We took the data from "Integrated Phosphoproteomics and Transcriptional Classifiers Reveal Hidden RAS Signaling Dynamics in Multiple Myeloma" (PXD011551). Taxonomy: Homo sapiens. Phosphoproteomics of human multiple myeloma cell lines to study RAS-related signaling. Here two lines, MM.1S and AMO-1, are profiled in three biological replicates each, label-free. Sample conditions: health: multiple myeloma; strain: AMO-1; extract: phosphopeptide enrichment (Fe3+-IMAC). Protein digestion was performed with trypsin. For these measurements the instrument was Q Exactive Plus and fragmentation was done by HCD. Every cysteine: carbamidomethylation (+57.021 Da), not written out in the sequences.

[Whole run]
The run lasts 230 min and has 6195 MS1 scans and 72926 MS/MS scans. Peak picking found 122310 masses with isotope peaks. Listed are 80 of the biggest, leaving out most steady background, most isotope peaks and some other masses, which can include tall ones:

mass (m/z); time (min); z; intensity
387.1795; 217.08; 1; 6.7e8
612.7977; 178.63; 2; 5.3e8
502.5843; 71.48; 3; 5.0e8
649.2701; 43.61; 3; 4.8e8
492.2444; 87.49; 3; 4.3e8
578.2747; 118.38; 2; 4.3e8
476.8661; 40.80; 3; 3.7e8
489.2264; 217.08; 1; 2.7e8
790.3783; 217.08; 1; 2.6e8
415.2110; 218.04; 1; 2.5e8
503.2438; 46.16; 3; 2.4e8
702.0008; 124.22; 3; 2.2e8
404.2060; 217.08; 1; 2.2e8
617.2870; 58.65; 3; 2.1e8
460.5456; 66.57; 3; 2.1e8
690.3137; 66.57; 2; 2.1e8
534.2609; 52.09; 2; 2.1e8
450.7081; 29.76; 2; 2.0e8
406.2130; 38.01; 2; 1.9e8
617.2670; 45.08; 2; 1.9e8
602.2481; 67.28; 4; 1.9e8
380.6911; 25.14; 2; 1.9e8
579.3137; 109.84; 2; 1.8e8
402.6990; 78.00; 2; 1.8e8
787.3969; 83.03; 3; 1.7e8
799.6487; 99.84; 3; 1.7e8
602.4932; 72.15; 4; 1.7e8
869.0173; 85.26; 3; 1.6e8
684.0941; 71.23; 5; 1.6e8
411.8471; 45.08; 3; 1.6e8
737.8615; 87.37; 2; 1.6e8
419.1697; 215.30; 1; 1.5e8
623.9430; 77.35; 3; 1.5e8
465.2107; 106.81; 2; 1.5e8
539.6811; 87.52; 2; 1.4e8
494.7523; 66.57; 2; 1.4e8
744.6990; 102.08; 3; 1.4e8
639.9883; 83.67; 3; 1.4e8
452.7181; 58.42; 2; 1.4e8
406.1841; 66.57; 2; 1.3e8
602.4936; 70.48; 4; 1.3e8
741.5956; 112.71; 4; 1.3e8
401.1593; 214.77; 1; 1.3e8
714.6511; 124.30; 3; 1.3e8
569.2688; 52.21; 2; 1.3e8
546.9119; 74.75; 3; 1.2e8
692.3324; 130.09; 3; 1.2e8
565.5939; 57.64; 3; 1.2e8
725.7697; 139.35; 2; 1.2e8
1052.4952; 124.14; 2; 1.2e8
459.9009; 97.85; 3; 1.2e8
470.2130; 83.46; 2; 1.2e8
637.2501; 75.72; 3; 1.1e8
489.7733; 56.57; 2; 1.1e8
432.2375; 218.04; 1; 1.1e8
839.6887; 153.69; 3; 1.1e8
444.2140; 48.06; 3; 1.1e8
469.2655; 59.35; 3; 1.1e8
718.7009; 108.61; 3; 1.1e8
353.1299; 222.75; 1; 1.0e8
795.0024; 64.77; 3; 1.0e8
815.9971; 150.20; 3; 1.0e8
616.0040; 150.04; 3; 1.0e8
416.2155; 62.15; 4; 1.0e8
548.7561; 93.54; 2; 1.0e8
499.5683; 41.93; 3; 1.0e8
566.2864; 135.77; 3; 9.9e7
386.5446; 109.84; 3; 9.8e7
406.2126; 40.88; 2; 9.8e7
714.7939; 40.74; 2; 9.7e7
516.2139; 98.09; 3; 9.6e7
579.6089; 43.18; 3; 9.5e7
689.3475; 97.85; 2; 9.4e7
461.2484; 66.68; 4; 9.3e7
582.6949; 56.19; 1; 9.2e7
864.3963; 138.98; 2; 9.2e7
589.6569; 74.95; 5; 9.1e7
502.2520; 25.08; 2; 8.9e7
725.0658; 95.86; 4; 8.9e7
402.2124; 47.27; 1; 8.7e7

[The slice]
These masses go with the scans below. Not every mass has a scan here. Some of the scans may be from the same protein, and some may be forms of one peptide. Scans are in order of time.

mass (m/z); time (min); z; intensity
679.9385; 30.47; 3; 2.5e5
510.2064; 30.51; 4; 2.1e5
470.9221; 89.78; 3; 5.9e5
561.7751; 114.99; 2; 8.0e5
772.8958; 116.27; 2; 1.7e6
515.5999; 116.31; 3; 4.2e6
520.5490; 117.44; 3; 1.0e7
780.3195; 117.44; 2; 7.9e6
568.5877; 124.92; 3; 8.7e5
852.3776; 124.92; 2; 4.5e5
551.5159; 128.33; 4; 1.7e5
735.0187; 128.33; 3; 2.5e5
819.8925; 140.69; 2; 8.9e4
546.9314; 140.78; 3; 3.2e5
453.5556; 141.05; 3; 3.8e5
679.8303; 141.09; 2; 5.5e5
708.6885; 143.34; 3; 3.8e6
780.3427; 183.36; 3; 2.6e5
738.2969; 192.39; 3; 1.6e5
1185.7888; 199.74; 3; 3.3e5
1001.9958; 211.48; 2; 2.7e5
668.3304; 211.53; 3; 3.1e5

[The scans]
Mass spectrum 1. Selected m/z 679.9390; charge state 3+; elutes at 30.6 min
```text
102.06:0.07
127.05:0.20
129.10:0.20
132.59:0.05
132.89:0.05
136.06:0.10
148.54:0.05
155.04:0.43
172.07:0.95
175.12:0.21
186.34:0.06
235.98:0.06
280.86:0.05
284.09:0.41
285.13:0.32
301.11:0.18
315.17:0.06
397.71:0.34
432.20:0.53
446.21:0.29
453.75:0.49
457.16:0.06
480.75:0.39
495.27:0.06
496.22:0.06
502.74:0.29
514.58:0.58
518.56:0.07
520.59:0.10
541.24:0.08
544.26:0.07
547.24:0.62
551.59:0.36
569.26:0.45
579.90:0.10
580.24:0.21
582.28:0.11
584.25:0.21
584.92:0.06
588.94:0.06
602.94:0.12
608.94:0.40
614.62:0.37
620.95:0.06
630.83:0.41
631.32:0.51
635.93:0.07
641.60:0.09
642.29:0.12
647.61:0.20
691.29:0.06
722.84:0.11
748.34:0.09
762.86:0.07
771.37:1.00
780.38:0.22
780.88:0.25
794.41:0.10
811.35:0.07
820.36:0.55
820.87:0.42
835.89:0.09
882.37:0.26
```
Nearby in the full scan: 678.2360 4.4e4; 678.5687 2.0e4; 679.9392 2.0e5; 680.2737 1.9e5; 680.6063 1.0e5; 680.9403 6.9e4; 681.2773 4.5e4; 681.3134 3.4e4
Peptide call: GNEPGSDRS(ph)PS(ph)PKHPCR
Confidence: 95%
Not ruled out: none found
Source protein: a variant or close relative of Regulation of nuclear pre-mRNA domain-containing protein 2 (RPRD2, Q5VT52)
Peak labels: 175.12 y1 | 432.20 y3 | 569.26 y4 | 285.13 y4++ | 794.41 y6 | 397.71 y6++ | 691.29 y10++ | 579.90 y14+++ | 172.07 b2 | 301.11 b3 | 480.75 y8-H3PO4++ | 820.36 y14-H3PO4++ | 155.04 b2-NH3 | 284.09 b3-NH3 | 882.37 b9-H3PO4 | 102.06 imm. E

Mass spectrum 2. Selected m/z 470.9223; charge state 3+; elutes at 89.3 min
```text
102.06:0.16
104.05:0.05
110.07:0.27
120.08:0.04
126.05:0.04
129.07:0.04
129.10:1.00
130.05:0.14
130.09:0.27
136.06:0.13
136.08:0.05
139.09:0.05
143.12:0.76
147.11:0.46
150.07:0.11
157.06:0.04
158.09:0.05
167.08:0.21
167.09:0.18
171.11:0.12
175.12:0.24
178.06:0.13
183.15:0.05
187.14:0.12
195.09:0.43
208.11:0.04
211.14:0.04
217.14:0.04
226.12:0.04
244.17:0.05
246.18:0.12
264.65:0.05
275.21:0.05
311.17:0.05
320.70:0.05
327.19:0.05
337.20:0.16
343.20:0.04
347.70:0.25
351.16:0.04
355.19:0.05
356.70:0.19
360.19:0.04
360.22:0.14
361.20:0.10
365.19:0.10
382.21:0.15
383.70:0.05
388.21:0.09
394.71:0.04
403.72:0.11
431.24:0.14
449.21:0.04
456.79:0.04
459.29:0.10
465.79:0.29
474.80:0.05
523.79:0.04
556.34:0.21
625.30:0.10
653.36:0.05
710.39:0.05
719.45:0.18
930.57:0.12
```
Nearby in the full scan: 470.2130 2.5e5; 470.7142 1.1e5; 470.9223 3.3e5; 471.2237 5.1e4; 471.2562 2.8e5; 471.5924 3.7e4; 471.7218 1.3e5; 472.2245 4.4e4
Peptide call: GLGHPPSS(ph)PLLKK
Confidence: 65%
Not ruled out: GLGHPPS(ph)SPLLKK, probability 20%
These differ only in where the modification sits.
Source protein: Protein Wiz (WIZ, O95785)
Peak labels, taking the likeliest candidate: 147.11 y1 | 275.21 y2 | 523.79 y9++ | 171.11 b2 | 365.19 b4 | 129.10 y1-H2O | 130.09 y1-NH3 | 474.80 y9-H3PO4++ | 143.12 a2 | 337.20 a4 | 110.07 imm. H

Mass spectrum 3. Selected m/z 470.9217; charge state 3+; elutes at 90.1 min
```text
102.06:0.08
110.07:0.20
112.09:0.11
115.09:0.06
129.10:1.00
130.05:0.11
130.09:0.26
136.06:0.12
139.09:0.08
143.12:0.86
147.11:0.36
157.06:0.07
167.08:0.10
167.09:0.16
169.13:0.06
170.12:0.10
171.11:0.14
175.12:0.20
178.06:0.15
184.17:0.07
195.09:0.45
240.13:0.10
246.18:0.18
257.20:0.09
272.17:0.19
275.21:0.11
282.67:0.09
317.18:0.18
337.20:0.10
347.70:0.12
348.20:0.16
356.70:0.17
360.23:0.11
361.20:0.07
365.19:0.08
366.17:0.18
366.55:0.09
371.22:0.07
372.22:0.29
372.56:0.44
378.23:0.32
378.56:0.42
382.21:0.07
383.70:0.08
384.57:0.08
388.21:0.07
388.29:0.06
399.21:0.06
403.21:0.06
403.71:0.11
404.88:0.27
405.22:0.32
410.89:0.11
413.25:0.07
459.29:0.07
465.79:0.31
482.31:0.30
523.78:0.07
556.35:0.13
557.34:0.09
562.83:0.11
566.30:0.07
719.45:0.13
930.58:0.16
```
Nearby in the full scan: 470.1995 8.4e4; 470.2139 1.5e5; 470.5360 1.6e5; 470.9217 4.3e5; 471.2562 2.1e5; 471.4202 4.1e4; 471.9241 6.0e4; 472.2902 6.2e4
Peptide call: GLGHPPSS(ph)PLLKK
Confidence: 70%
Not ruled out: GLGHPPS(ph)SPLLKK, probability 20%
These differ only in where the modification sits.
Source protein: Protein Wiz (WIZ, O95785)
Peak labels, taking the likeliest candidate: 147.11 y1 | 275.21 y2 | 388.29 y3 | 523.78 y9++ | 171.11 b2 | 365.19 b4 | 129.10 y1-H2O | 130.09 y1-NH3 | 257.20 y2-H2O | 143.12 a2 | 337.20 a4 | 110.07 imm. H

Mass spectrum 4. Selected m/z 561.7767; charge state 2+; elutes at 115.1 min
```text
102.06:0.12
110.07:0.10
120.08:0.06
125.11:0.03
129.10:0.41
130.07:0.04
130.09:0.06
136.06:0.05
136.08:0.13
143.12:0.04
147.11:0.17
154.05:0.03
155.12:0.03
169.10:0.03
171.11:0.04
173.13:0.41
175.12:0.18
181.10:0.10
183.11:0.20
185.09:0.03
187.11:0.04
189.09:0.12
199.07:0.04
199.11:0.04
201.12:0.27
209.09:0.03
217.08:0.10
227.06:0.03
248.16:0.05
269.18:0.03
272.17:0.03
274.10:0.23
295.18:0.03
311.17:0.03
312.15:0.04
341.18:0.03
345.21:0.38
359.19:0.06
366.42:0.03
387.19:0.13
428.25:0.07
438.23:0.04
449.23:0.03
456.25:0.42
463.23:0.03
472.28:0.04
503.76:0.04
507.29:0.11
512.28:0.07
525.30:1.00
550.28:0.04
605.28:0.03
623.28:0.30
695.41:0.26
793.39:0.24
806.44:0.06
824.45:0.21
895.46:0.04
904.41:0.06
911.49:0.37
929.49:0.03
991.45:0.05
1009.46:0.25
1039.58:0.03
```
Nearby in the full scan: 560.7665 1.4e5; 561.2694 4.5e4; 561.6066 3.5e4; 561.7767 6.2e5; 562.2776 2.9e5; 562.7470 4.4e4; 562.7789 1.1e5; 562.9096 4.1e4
Peptide call: ISEGLPT(ph)PTK
Confidence: 99%
Not ruled out: none found
Source protein: Retinoblastoma-associated protein (RB1, P06400)
Peak labels: 147.11 y1 | 248.16 y2 | 345.21 y3 | 623.28 y5 | 793.39 y7 | 1009.46 y9 | 201.12 b2 | 387.19 b4 | 129.10 y1-H2O | 130.09 y1-NH3 | 428.25 y4-H3PO4 | 525.30 y5-H3PO4 | 695.41 y7-H3PO4 | 824.45 y8-H3PO4 | 904.41 y8-H2O | 911.49 y9-H3PO4 | 991.45 y9-H2O | 456.25 y9-H3PO4++ | 183.11 b2-H2O | 312.15 b3-H2O | 173.13 a2 | 359.19 a4 | 143.12 int. GL-CO | 171.11 int. GL | 181.10 int. PT-H2O | 189.09 int. SE-CO | 199.07 int. SE-H2O | 199.11 int. PT | 217.08 int. SE | 274.10 int. SEG | 102.06 imm. E

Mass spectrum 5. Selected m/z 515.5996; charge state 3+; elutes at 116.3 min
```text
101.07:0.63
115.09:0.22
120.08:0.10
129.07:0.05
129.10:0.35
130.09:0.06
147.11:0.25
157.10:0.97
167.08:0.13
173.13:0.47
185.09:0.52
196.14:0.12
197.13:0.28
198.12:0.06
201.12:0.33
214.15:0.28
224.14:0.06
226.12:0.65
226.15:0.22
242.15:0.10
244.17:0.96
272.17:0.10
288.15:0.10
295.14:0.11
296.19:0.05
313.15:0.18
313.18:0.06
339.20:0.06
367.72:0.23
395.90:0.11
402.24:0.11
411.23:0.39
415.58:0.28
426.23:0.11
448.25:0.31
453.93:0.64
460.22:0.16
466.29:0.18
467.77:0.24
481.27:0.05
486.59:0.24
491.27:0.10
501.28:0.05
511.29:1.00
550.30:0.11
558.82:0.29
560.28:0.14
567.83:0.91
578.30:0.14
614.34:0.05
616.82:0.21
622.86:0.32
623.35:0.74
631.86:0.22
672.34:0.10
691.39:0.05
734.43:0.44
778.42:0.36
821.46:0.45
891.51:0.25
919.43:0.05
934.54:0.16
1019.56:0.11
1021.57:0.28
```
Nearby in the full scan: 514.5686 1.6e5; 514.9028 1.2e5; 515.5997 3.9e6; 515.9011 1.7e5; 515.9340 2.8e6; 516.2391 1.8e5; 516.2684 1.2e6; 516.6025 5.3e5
Peptide call: SPQLSLSPRPAS(ph)PK
Confidence: 99%
Not ruled out: none found
Source protein: Protein Wiz (WIZ, O95785)
Peak labels: 147.11 y1 | 244.17 y2 | 919.43 y8 | 460.22 y8++ | 560.28 y10++ | 616.82 y11++ | 486.59 y13+++ | 185.09 b2 | 313.15 b3 | 426.23 b4 | 129.10 y1-H2O | 130.09 y1-NH3 | 226.15 y2-H2O | 313.18 y3-H3PO4 | 481.27 y5-H3PO4 | 734.43 y7-H3PO4 | 367.72 y7-H3PO4++ | 821.46 y8-H3PO4 | 411.23 y8-H3PO4++ | 934.54 y9-H3PO4 | 467.77 y9-H3PO4++ | 1021.57 y10-H3PO4 | 511.29 y10-H3PO4++ | 567.83 y11-H3PO4++ | 631.86 y12-H3PO4++ | 672.34 y12-NH3++ | 167.08 b2-H2O | 295.14 b3-H2O | 558.82 b11-H2O++ | 157.10 a2 | 173.13 int. LS-CO | 198.12 int. PQ-CO | 201.12 int. LS | 214.15 int. QL-CO | 226.12 int. PQ | 242.15 int. QL | 288.15 int. SLS | 339.20 int. PQL | 101.07 imm. Q

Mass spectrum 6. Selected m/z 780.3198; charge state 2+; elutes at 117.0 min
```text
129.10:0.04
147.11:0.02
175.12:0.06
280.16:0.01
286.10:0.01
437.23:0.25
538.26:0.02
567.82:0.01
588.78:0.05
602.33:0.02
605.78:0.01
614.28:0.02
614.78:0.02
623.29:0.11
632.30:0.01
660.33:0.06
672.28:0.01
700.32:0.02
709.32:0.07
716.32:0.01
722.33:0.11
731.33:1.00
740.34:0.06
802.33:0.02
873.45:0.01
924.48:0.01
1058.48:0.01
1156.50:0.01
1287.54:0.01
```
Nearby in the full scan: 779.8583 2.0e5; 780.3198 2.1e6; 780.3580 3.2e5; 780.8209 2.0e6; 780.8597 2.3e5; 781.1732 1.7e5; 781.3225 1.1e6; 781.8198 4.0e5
Peptide call: TDS(ph)TSDGRPAWMR
Confidence: 90%
Not ruled out: T(ph)DSTSDGRPAWMR, probability 5%
These differ only in where the modification sits.
Source protein: Cytoplasmic dynein 1 heavy chain 1 (DYNC1H1, Q14204)
Peak labels, taking the likeliest candidate: 175.12 y1 | 660.33 y5 | 873.45 y7 | 437.23 y7++ | 538.26 y9++ | 588.78 y10++ | 672.28 y11++ | 1058.48 y9-NH3 | 623.29 y11-H3PO4++ | 286.10 b3-H3PO4 | 802.33 b8-H3PO4 | 1156.50 b11-H3PO4 | 1287.54 b12-H3PO4 | 731.33 precursor-H3PO4++

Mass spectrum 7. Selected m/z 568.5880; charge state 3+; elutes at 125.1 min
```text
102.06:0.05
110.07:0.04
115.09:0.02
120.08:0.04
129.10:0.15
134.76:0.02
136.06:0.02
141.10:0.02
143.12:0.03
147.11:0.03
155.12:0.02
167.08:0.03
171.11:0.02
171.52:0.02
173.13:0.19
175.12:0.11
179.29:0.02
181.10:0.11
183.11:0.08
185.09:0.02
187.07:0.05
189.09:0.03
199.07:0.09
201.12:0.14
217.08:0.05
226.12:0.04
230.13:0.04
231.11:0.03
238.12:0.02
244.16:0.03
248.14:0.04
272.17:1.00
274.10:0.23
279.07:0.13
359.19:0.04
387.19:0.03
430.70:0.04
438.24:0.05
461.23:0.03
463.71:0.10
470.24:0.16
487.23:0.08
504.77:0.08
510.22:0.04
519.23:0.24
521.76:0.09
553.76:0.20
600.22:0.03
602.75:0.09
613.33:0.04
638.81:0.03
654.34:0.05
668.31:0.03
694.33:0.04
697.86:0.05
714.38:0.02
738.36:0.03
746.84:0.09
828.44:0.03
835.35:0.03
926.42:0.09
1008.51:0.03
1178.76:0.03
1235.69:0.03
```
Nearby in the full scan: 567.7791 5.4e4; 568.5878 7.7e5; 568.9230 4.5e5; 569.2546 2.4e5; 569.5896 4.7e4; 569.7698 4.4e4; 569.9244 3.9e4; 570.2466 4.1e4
Relative to scan 4, the neutral mass is about 581.20 Da heavier. Recurring here: that scan's b2 and b4. Shifted by that mass: that scan's y3 to 926.42 (y7 here).
Peptide call: ISEGLPT(ph)PTKM(ox)T(ph)PR
Confidence: 98%
Not ruled out: none found
Source protein: Retinoblastoma-associated protein (RB1, P06400)
Peak labels: 175.12 y1 | 272.17 y2 | 600.22 y4 | 926.42 y7 | 463.71 y7++ | 602.75 y9++ | 201.12 b2 | 387.19 b4 | 828.44 y7-H3PO4 | 553.76 y9-H3PO4++ | 638.81 y11-H3PO4++ | 746.84 y13-H3PO4++ | 183.11 b2-H2O | 173.13 a2 | 359.19 a4 | 143.12 int. GL-CO | 171.11 int. GL | 187.07 int. EG | 189.09 int. SE-CO | 199.07 int. SE-H2O | 217.08 int. SE | 274.10 int. SEG | 279.07 int. PT(ph) | 102.06 imm. E

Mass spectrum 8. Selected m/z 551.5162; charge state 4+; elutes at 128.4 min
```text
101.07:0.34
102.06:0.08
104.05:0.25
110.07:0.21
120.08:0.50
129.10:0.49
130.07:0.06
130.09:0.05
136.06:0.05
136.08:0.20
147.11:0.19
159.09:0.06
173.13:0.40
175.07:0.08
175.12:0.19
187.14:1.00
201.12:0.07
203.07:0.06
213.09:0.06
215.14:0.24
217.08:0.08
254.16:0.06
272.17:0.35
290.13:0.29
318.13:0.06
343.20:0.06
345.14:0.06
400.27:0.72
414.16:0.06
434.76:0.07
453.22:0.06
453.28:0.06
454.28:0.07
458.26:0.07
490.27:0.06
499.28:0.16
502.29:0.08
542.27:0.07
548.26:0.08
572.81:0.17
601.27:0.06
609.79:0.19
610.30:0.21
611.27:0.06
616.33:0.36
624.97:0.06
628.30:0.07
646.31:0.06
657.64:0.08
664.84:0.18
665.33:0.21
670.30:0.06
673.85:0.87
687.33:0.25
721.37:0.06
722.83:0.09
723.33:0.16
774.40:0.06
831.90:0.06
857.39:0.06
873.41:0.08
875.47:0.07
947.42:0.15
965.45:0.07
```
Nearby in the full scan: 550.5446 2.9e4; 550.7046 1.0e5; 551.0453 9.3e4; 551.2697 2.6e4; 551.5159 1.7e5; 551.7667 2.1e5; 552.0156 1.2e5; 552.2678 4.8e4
Peptide call: TLQTDSIDSFETQRT(ph)PRK
Confidence: 90%
Not ruled out: TLQTDSIDSFET(ph)QRTPRK, probability 10%
These differ only in where the modification sits.
Source protein: Retinoblastoma-associated protein (RB1, P06400)
Peak labels, taking the likeliest candidate: 147.11 y1 | 400.27 y3 | 548.26 y8++ | 665.33 y10++ | 722.83 y11++ | 215.14 b2 | 343.20 b3 | 646.31 b6 | 129.10 y1-H2O | 130.09 y1-NH3 | 434.76 y7-H3PO4++ | 499.28 y8-H3PO4++ | 572.81 y9-H3PO4++ | 616.33 y10-H3PO4++ | 673.85 y11-H3PO4++ | 628.30 b6-H2O | 857.39 b8-NH3 | 187.14 a2 | 173.13 int. SI-CO | 175.07 int. DS-CO | 201.12 int. SI | 203.07 int. DS | 217.08 int. TD | 254.16 int. PR | 345.14 int. QTD | 101.07 imm. Q | 102.06 imm. E | 120.08 imm. F

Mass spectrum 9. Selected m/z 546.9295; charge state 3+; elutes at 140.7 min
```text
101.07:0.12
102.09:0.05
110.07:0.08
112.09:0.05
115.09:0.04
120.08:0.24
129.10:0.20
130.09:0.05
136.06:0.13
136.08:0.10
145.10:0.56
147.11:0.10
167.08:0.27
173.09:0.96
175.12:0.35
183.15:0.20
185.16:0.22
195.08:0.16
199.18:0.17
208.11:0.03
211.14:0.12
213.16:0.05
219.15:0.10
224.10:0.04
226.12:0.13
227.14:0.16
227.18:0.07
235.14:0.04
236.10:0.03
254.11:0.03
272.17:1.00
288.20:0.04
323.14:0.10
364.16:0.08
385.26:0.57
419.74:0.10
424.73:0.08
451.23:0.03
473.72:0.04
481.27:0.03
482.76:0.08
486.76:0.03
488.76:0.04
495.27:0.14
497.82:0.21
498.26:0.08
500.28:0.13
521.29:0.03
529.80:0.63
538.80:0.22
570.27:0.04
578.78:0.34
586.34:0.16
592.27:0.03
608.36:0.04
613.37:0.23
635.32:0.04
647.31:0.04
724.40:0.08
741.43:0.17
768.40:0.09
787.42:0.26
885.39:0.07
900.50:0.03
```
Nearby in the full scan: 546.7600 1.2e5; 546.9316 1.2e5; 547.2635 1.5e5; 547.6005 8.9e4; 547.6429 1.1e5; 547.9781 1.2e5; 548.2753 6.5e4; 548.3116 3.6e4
Peptide call: TAVIPINGS(ph)PRT(ph)PR
Confidence: 90%
Not ruled out: none found
Source protein: Retinoblastoma-associated protein (RB1, P06400)
Peak labels: 175.12 y1 | 272.17 y2 | 173.09 b2 | 608.36 y5-H3PO4 | 473.72 y8-H3PO4++ | 578.78 y10-H3PO4++ | 635.32 b12-H3PO4++ | 145.10 a2 | 112.09 imm. R-NH3

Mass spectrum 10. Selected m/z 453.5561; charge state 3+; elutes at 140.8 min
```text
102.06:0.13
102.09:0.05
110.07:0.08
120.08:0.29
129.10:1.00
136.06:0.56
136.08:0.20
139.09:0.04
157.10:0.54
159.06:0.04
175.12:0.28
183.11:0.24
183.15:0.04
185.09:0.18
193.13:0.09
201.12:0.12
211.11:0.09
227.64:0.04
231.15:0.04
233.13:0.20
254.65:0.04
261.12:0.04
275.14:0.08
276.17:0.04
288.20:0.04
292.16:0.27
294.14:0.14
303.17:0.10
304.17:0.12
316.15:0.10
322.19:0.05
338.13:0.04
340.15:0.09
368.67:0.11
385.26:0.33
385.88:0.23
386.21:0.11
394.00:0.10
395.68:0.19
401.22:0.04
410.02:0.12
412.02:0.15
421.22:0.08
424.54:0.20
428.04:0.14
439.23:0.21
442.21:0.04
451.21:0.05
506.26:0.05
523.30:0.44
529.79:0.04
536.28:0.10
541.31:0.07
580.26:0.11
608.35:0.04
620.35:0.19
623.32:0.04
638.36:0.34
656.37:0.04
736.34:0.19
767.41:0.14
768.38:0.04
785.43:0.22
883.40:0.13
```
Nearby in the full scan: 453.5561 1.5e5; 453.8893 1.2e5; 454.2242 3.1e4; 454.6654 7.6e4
Peptide call: SPYKFPSS(ph)PLR
Confidence: 95%
Not ruled out: SPYKFPS(ph)SPLR, probability 5%
These differ only in where the modification sits.
Source protein: Retinoblastoma-associated protein (RB1, P06400)
Peak labels, taking the likeliest candidate: 175.12 y1 | 288.20 y2 | 385.26 y3 | 193.13 y3++ | 736.34 y6 | 368.67 y6++ | 883.40 y7 | 442.21 y7++ | 424.54 y10+++ | 185.09 b2 | 623.32 b5 | 227.64 y4-H3PO4++ | 541.31 y5-H3PO4 | 638.36 y6-H3PO4 | 785.43 y7-H3PO4 | 157.10 a2 | 439.23 int. YKF | 536.28 int. PYKF | 120.08 imm. F | 136.08 imm. Y

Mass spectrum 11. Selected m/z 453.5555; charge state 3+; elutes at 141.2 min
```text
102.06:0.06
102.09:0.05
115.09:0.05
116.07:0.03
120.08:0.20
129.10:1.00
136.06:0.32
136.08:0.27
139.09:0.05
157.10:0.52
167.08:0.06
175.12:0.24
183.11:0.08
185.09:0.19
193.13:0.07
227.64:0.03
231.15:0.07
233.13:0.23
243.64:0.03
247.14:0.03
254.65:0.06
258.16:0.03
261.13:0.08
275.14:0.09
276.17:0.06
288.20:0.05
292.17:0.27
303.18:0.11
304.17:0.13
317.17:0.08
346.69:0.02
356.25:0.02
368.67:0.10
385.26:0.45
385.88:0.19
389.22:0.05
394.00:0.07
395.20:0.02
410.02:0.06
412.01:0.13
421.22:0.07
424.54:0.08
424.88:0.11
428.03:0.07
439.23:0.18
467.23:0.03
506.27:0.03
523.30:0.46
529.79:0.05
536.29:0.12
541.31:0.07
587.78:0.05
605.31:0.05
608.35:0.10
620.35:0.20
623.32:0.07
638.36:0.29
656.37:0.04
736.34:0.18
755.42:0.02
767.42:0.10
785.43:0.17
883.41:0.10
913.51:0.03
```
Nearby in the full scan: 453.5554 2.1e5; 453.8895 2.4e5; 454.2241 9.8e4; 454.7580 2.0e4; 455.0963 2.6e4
Same precursor as scan 10 and at about the same time. Shared peaks include scan 10's y1, y2, y3, y3++, y6, y6++, y7 and y10+++.
Peptide call: SPYKFPSS(ph)PLR
Confidence: 85%
Not ruled out: SPYKFPS(ph)SPLR, probability 15%
These differ only in where the modification sits.
Source protein: Retinoblastoma-associated protein (RB1, P06400)
Peak labels, taking the likeliest candidate: 175.12 y1 | 288.20 y2 | 385.26 y3 | 193.13 y3++ | 736.34 y6 | 368.67 y6++ | 883.41 y7 | 587.78 y9++ | 424.54 y10+++ | 185.09 b2 | 623.32 b5 | 227.64 y4-H3PO4++ | 541.31 y5-H3PO4 | 638.36 y6-H3PO4 | 785.43 y7-H3PO4 | 167.08 b2-H2O | 605.31 b5-H2O | 395.20 b7-H2O++ | 157.10 a2 | 389.22 int. PYK | 439.23 int. YKF | 536.29 int. PYKF | 120.08 imm. F | 136.08 imm. Y | 424.88 y10+++ iso1

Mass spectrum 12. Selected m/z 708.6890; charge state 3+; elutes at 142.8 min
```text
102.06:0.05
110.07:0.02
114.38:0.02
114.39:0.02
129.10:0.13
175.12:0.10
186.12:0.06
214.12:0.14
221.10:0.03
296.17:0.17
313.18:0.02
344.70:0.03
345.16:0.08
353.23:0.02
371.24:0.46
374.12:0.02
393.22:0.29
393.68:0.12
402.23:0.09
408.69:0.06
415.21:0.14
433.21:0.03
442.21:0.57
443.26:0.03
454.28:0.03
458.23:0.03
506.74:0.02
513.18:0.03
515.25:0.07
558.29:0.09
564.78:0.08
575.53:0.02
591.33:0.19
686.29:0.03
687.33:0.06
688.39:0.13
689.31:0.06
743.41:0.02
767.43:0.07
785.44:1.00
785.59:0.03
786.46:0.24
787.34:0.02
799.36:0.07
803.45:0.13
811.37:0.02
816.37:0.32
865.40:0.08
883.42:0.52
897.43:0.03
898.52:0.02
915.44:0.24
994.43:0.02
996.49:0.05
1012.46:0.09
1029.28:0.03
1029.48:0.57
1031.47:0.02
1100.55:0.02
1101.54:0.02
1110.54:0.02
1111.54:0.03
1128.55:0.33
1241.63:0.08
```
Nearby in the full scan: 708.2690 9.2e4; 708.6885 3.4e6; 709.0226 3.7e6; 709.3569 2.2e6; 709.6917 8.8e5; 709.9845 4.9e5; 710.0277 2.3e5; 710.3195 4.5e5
Peptide call: KSNLDEEVNVIPPHT(ph)PVR
Confidence: 99%
Not ruled out: none found
Source protein: Retinoblastoma-associated protein (RB1, P06400)
Peak labels: 175.12 y1 | 371.24 y3 | 186.12 y3++ | 689.31 y5 | 345.16 y5++ | 393.68 y6++ | 883.42 y7 | 442.21 y7++ | 996.49 y8 | 443.26 b4 | 558.29 b5 | 687.33 b6 | 816.37 b7 | 408.69 b7++ | 915.44 b8 | 458.23 b8++ | 1029.48 b9 | 515.25 b9++ | 1128.55 b10 | 564.78 b10++ | 1241.63 b11 | 353.23 y3-H2O | 454.28 y4-H3PO4 | 591.33 y5-H3PO4 | 296.17 y5-H3PO4++ | 688.39 y6-H3PO4 | 344.70 y6-H3PO4++ | 785.44 y7-H3PO4 | 865.40 y7-H2O | 393.22 y7-H3PO4++ | 433.21 y7-H2O++ | 898.52 y8-H3PO4 | 897.43 b8-H2O | 1012.46 b9-NH3 | 506.74 b9-NH3++ | 1110.54 b10-H2O | 1100.55 a10 | 214.12 int. VN | 374.12 int. DEE | 513.18 int. PPHT(ph) | 102.06 imm. E | 110.07 imm. H | 1111.54 b10-H2O iso1

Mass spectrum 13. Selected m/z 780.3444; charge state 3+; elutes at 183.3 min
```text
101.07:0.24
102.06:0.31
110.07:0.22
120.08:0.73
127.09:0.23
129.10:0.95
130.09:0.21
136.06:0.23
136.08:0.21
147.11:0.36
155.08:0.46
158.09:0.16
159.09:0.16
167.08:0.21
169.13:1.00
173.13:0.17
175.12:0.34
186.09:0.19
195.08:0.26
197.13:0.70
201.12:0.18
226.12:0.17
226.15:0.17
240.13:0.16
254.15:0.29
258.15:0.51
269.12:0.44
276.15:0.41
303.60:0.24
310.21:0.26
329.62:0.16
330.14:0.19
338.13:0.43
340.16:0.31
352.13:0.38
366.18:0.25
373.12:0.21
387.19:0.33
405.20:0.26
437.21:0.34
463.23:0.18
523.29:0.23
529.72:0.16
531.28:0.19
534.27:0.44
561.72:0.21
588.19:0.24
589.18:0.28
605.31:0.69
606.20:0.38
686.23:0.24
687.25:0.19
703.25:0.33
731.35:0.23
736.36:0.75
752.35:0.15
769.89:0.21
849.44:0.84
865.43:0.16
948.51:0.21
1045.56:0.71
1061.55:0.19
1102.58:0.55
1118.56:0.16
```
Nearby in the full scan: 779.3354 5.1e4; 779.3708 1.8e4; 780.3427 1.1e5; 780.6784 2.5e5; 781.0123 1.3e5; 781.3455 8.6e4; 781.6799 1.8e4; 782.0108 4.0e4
Peptide call: QM(ox)NM(ox)S(ph)PPPGNAGPVIMSIEEK
Confidence: 99%
Not ruled out: none found
Source protein: Polyadenylate-binding protein 2 (PABPN1, Q86U42) (or a close relative)
Peak labels: 147.11 y1 | 276.15 y2 | 405.20 y3 | 605.31 y5 | 736.36 y6 | 849.44 y7 | 948.51 y8 | 1045.56 y9 | 523.29 y9++ | 1102.58 y10 | 129.10 y1-H2O | 130.09 y1-NH3 | 258.15 y2-H2O | 387.19 y3-H2O | 373.12 b3-NH3 | 606.20 b5-H3PO4 | 703.25 b6-H3PO4 | 101.07 a1 | 226.12 int. AGP | 254.15 int. GPV | 269.12 int. PGN | 310.21 int. PVI | 340.16 int. PGNA | 366.18 int. PPGN | 437.21 int. PPGNA | 463.23 int. PPPGN | 534.27 int. PPPGNA | 102.06 imm. E

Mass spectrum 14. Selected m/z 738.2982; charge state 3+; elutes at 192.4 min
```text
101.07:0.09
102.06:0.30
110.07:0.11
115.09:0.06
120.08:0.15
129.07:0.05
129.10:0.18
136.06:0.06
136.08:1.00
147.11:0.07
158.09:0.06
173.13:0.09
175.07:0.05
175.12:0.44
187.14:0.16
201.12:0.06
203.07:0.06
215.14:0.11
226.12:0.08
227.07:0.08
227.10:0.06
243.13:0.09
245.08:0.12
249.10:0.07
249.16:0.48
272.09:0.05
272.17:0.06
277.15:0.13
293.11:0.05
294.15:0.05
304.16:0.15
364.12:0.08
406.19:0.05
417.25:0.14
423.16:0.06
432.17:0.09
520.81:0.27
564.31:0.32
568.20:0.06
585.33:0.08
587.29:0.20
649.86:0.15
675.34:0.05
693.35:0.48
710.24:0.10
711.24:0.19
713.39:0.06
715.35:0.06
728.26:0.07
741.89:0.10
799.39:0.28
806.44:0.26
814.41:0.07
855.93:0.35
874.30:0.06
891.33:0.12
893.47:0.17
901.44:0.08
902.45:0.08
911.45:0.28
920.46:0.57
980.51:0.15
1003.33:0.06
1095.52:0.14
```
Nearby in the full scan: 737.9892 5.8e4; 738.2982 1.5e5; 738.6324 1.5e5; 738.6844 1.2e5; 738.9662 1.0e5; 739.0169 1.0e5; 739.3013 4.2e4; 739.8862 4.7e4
Peptide call: QHDYS(ph)DYEDSSLEFLER
Confidence: 98%
Not ruled out: none found
Source protein: PHD finger protein 20-like protein 1 (PHF20L1, A8MW92)
Peak labels: 175.12 y1 | 304.16 y2 | 417.25 y3 | 564.31 y4 | 693.35 y5 | 806.44 y6 | 893.47 y7 | 980.51 y8 | 158.09 y1-NH3 | 675.34 y5-H2O | 249.10 b2-NH3 | 364.12 b3-NH3 | 728.26 b6-H3PO4 | 891.33 b7-H3PO4 | 568.20 b9-H3PO4++ | 101.07 a1 | 173.13 int. SL-CO | 175.07 int. SS | 201.12 int. SL | 203.07 int. DS | 215.14 int. LE-CO | 227.07 int. ED-H2O | 243.13 int. LE | 245.08 int. ED | 293.11 int. YE | 102.06 imm. E | 110.07 imm. H | 120.08 imm. F | 136.08 imm. Y

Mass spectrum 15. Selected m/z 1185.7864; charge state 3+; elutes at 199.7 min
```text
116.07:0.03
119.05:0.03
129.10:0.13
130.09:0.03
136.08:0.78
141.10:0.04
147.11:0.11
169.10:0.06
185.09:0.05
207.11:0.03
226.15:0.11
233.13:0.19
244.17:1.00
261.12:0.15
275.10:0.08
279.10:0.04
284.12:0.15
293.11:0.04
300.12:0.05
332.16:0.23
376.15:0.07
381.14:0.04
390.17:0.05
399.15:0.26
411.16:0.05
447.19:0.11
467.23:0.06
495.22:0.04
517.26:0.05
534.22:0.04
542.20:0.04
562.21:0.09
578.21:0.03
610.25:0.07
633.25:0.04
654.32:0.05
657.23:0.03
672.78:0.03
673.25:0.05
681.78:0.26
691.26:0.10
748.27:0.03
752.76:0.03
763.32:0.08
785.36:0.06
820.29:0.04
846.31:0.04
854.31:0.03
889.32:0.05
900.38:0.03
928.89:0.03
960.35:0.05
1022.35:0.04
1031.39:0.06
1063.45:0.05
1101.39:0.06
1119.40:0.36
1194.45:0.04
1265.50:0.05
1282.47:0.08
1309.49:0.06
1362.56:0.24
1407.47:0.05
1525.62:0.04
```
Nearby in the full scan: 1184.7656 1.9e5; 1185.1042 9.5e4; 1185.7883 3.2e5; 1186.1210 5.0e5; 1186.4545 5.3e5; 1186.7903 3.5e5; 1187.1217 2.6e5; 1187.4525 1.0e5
Peptide call: (ac)-SYPADDYES(ph)EAAYDPYAYPSDYDMHTGDPK
Confidence: 65%
Not ruled out: (ac)-SYPADDYESEAAY(ph)DPYAYPSDYDMHTGDPK, probability 25%; (ac)-SYPADDY(ph)ESEAAYDPYAYPSDYDMHTGDPK, probability 5%
These differ only in where the modification sits.
Source protein: Eukaryotic translation initiation factor 3 subunit L (EIF3L, Q9Y262)
Peak labels, taking the likeliest candidate: 147.11 y1 | 244.17 y2 | 517.26 y5 | 654.32 y6 | 785.36 y7 | 900.38 y8 | 1063.45 y9 | 1265.50 y11 | 633.25 y11++ | 1362.56 y12 | 681.78 y12++ | 1525.62 y13 | 763.32 y13++ | 928.89 y16++ | 293.11 b2 | 390.17 b3 | 691.26 b6 | 854.31 b7 | 129.10 y1-H2O | 130.09 y1-NH3 | 226.15 y2-H2O | 672.78 y12-H2O++ | 275.10 b2-H2O | 673.25 b6-H2O | 141.10 int. PA-CO | 169.10 int. PA | 185.09 int. PS | 233.13 int. YP-CO | 261.12 int. YP | 279.10 int. DY | 284.12 int. PAD | 300.12 int. PSD | 332.16 int. YPA | 376.15 int. YDP | 399.15 int. PADD | 411.16 int. HTGD | 447.19 int. YPAD | 495.22 int. PYAY | 562.21 int. PADDY | 578.21 int. PSDYD | 136.08 imm. Y

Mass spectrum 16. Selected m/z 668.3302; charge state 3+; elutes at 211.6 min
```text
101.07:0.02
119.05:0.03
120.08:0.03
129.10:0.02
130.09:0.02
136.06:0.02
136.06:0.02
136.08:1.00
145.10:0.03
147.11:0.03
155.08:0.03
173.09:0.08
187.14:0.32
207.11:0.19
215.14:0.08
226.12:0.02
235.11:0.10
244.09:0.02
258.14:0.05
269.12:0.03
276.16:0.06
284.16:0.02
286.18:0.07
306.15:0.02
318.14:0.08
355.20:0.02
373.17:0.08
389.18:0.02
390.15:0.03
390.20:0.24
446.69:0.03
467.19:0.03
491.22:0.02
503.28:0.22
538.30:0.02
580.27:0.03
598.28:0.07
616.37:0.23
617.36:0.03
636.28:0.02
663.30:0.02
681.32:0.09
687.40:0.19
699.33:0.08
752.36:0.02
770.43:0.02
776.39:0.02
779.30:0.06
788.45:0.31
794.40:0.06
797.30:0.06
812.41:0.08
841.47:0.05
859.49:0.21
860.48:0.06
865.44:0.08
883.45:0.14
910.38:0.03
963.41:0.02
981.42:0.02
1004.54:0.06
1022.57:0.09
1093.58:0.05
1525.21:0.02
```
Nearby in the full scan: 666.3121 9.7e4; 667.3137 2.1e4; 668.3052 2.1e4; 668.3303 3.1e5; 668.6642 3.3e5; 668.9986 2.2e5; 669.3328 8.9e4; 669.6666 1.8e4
Peptide call: TIS(ph)AQDTLAYATALLNEK
Confidence: 98%
Not ruled out: none found
Source protein: Ubiquitin carboxyl-terminal hydrolase 24 (USP24, Q9UPU5)
Peak labels: 147.11 y1 | 276.16 y2 | 390.20 y3 | 503.28 y4 | 616.37 y5 | 687.40 y6 | 788.45 y7 | 859.49 y8 | 1022.57 y9 | 1093.58 y10 | 215.14 b2 | 797.30 b7 | 910.38 b8 | 981.42 b9 | 129.10 y1-H2O | 130.09 y1-NH3 | 258.14 y2-H2O | 373.17 y3-NH3 | 770.43 y7-H2O | 841.47 y8-H2O | 1004.54 y9-H2O | 538.30 y10-H2O++ | 284.16 b3-H3PO4 | 355.20 b4-H3PO4 | 598.28 b6-H3PO4 | 699.33 b7-H3PO4 | 779.30 b7-H2O | 812.41 b8-H3PO4 | 883.45 b9-H3PO4 | 963.41 b9-H2O | 187.14 a2 | 145.10 int. AT-CO | 155.08 int. AT-H2O | 173.09 int. AT | 207.11 int. AY-CO | 235.11 int. AY | 244.09 int. QD | 286.18 int. TLA | 306.15 int. AYA | 101.07 imm. Q | 136.08 imm. Y

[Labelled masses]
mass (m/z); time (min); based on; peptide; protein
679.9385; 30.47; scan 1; GNEPGSDRS(ph)PS(ph)PKHPCR; a variant or close relative of RPRD2
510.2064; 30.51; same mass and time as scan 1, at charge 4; GNEPGSDRS(ph)PS(ph)PKHPCR; a variant or close relative of RPRD2
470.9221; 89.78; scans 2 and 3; GLGHPPSS(ph)PLLKK (site uncertain); WIZ
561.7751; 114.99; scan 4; ISEGLPT(ph)PTK; RB1
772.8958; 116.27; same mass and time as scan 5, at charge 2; SPQLSLSPRPAS(ph)PK; WIZ
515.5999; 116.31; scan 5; SPQLSLSPRPAS(ph)PK; WIZ
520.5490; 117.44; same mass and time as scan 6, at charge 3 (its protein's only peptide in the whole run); TDS(ph)TSDGRPAWMR (site uncertain); DYNC1H1 (rests on one peptide)
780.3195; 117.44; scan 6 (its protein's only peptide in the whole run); TDS(ph)TSDGRPAWMR (site uncertain); DYNC1H1 (rests on one peptide)
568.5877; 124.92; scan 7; ISEGLPT(ph)PTKM(ox)T(ph)PR; RB1
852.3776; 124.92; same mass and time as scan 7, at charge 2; ISEGLPT(ph)PTKM(ox)T(ph)PR; RB1
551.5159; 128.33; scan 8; TLQTDSIDSFETQRT(ph)PRK (site uncertain); RB1
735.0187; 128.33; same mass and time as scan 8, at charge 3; TLQTDSIDSFETQRT(ph)PRK (site uncertain); RB1
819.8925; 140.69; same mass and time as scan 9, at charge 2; TAVIPINGS(ph)PRT(ph)PR; RB1
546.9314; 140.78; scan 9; TAVIPINGS(ph)PRT(ph)PR; RB1
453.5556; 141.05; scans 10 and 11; SPYKFPSS(ph)PLR (site uncertain); RB1
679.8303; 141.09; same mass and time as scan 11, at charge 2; SPYKFPSS(ph)PLR (site uncertain); RB1
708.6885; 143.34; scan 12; KSNLDEEVNVIPPHT(ph)PVR; RB1
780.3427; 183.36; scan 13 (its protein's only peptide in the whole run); QM(ox)NM(ox)S(ph)PPPGNAGPVIMSIEEK; PABPN1 (or a close relative) (rests on one peptide)
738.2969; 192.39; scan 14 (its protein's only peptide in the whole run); QHDYS(ph)DYEDSSLEFLER; PHF20L1 (rests on one peptide)
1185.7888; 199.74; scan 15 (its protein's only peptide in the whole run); (ac)-SYPADDYES(ph)EAAYDPYAYPSDYDMHTGDPK (site uncertain); EIF3L (rests on one peptide)
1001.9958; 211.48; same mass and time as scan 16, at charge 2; TIS(ph)AQDTLAYATALLNEK; USP24
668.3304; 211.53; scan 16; TIS(ph)AQDTLAYATALLNEK; USP24

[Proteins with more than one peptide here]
- Scans 2, 3 and 5: 2 peptides of Protein Wiz (WIZ, O95785). These scans cover residues 976-988 and 1006-1019 of its 1651 residues.
- Scans 4, 7, 8, 9, 10, 11 and 12: 6 peptides of Retinoblastoma-associated protein (RB1, P06400). These scans cover residues 241-254, 342-376, 788-798 and 815-828 of its 928 residues.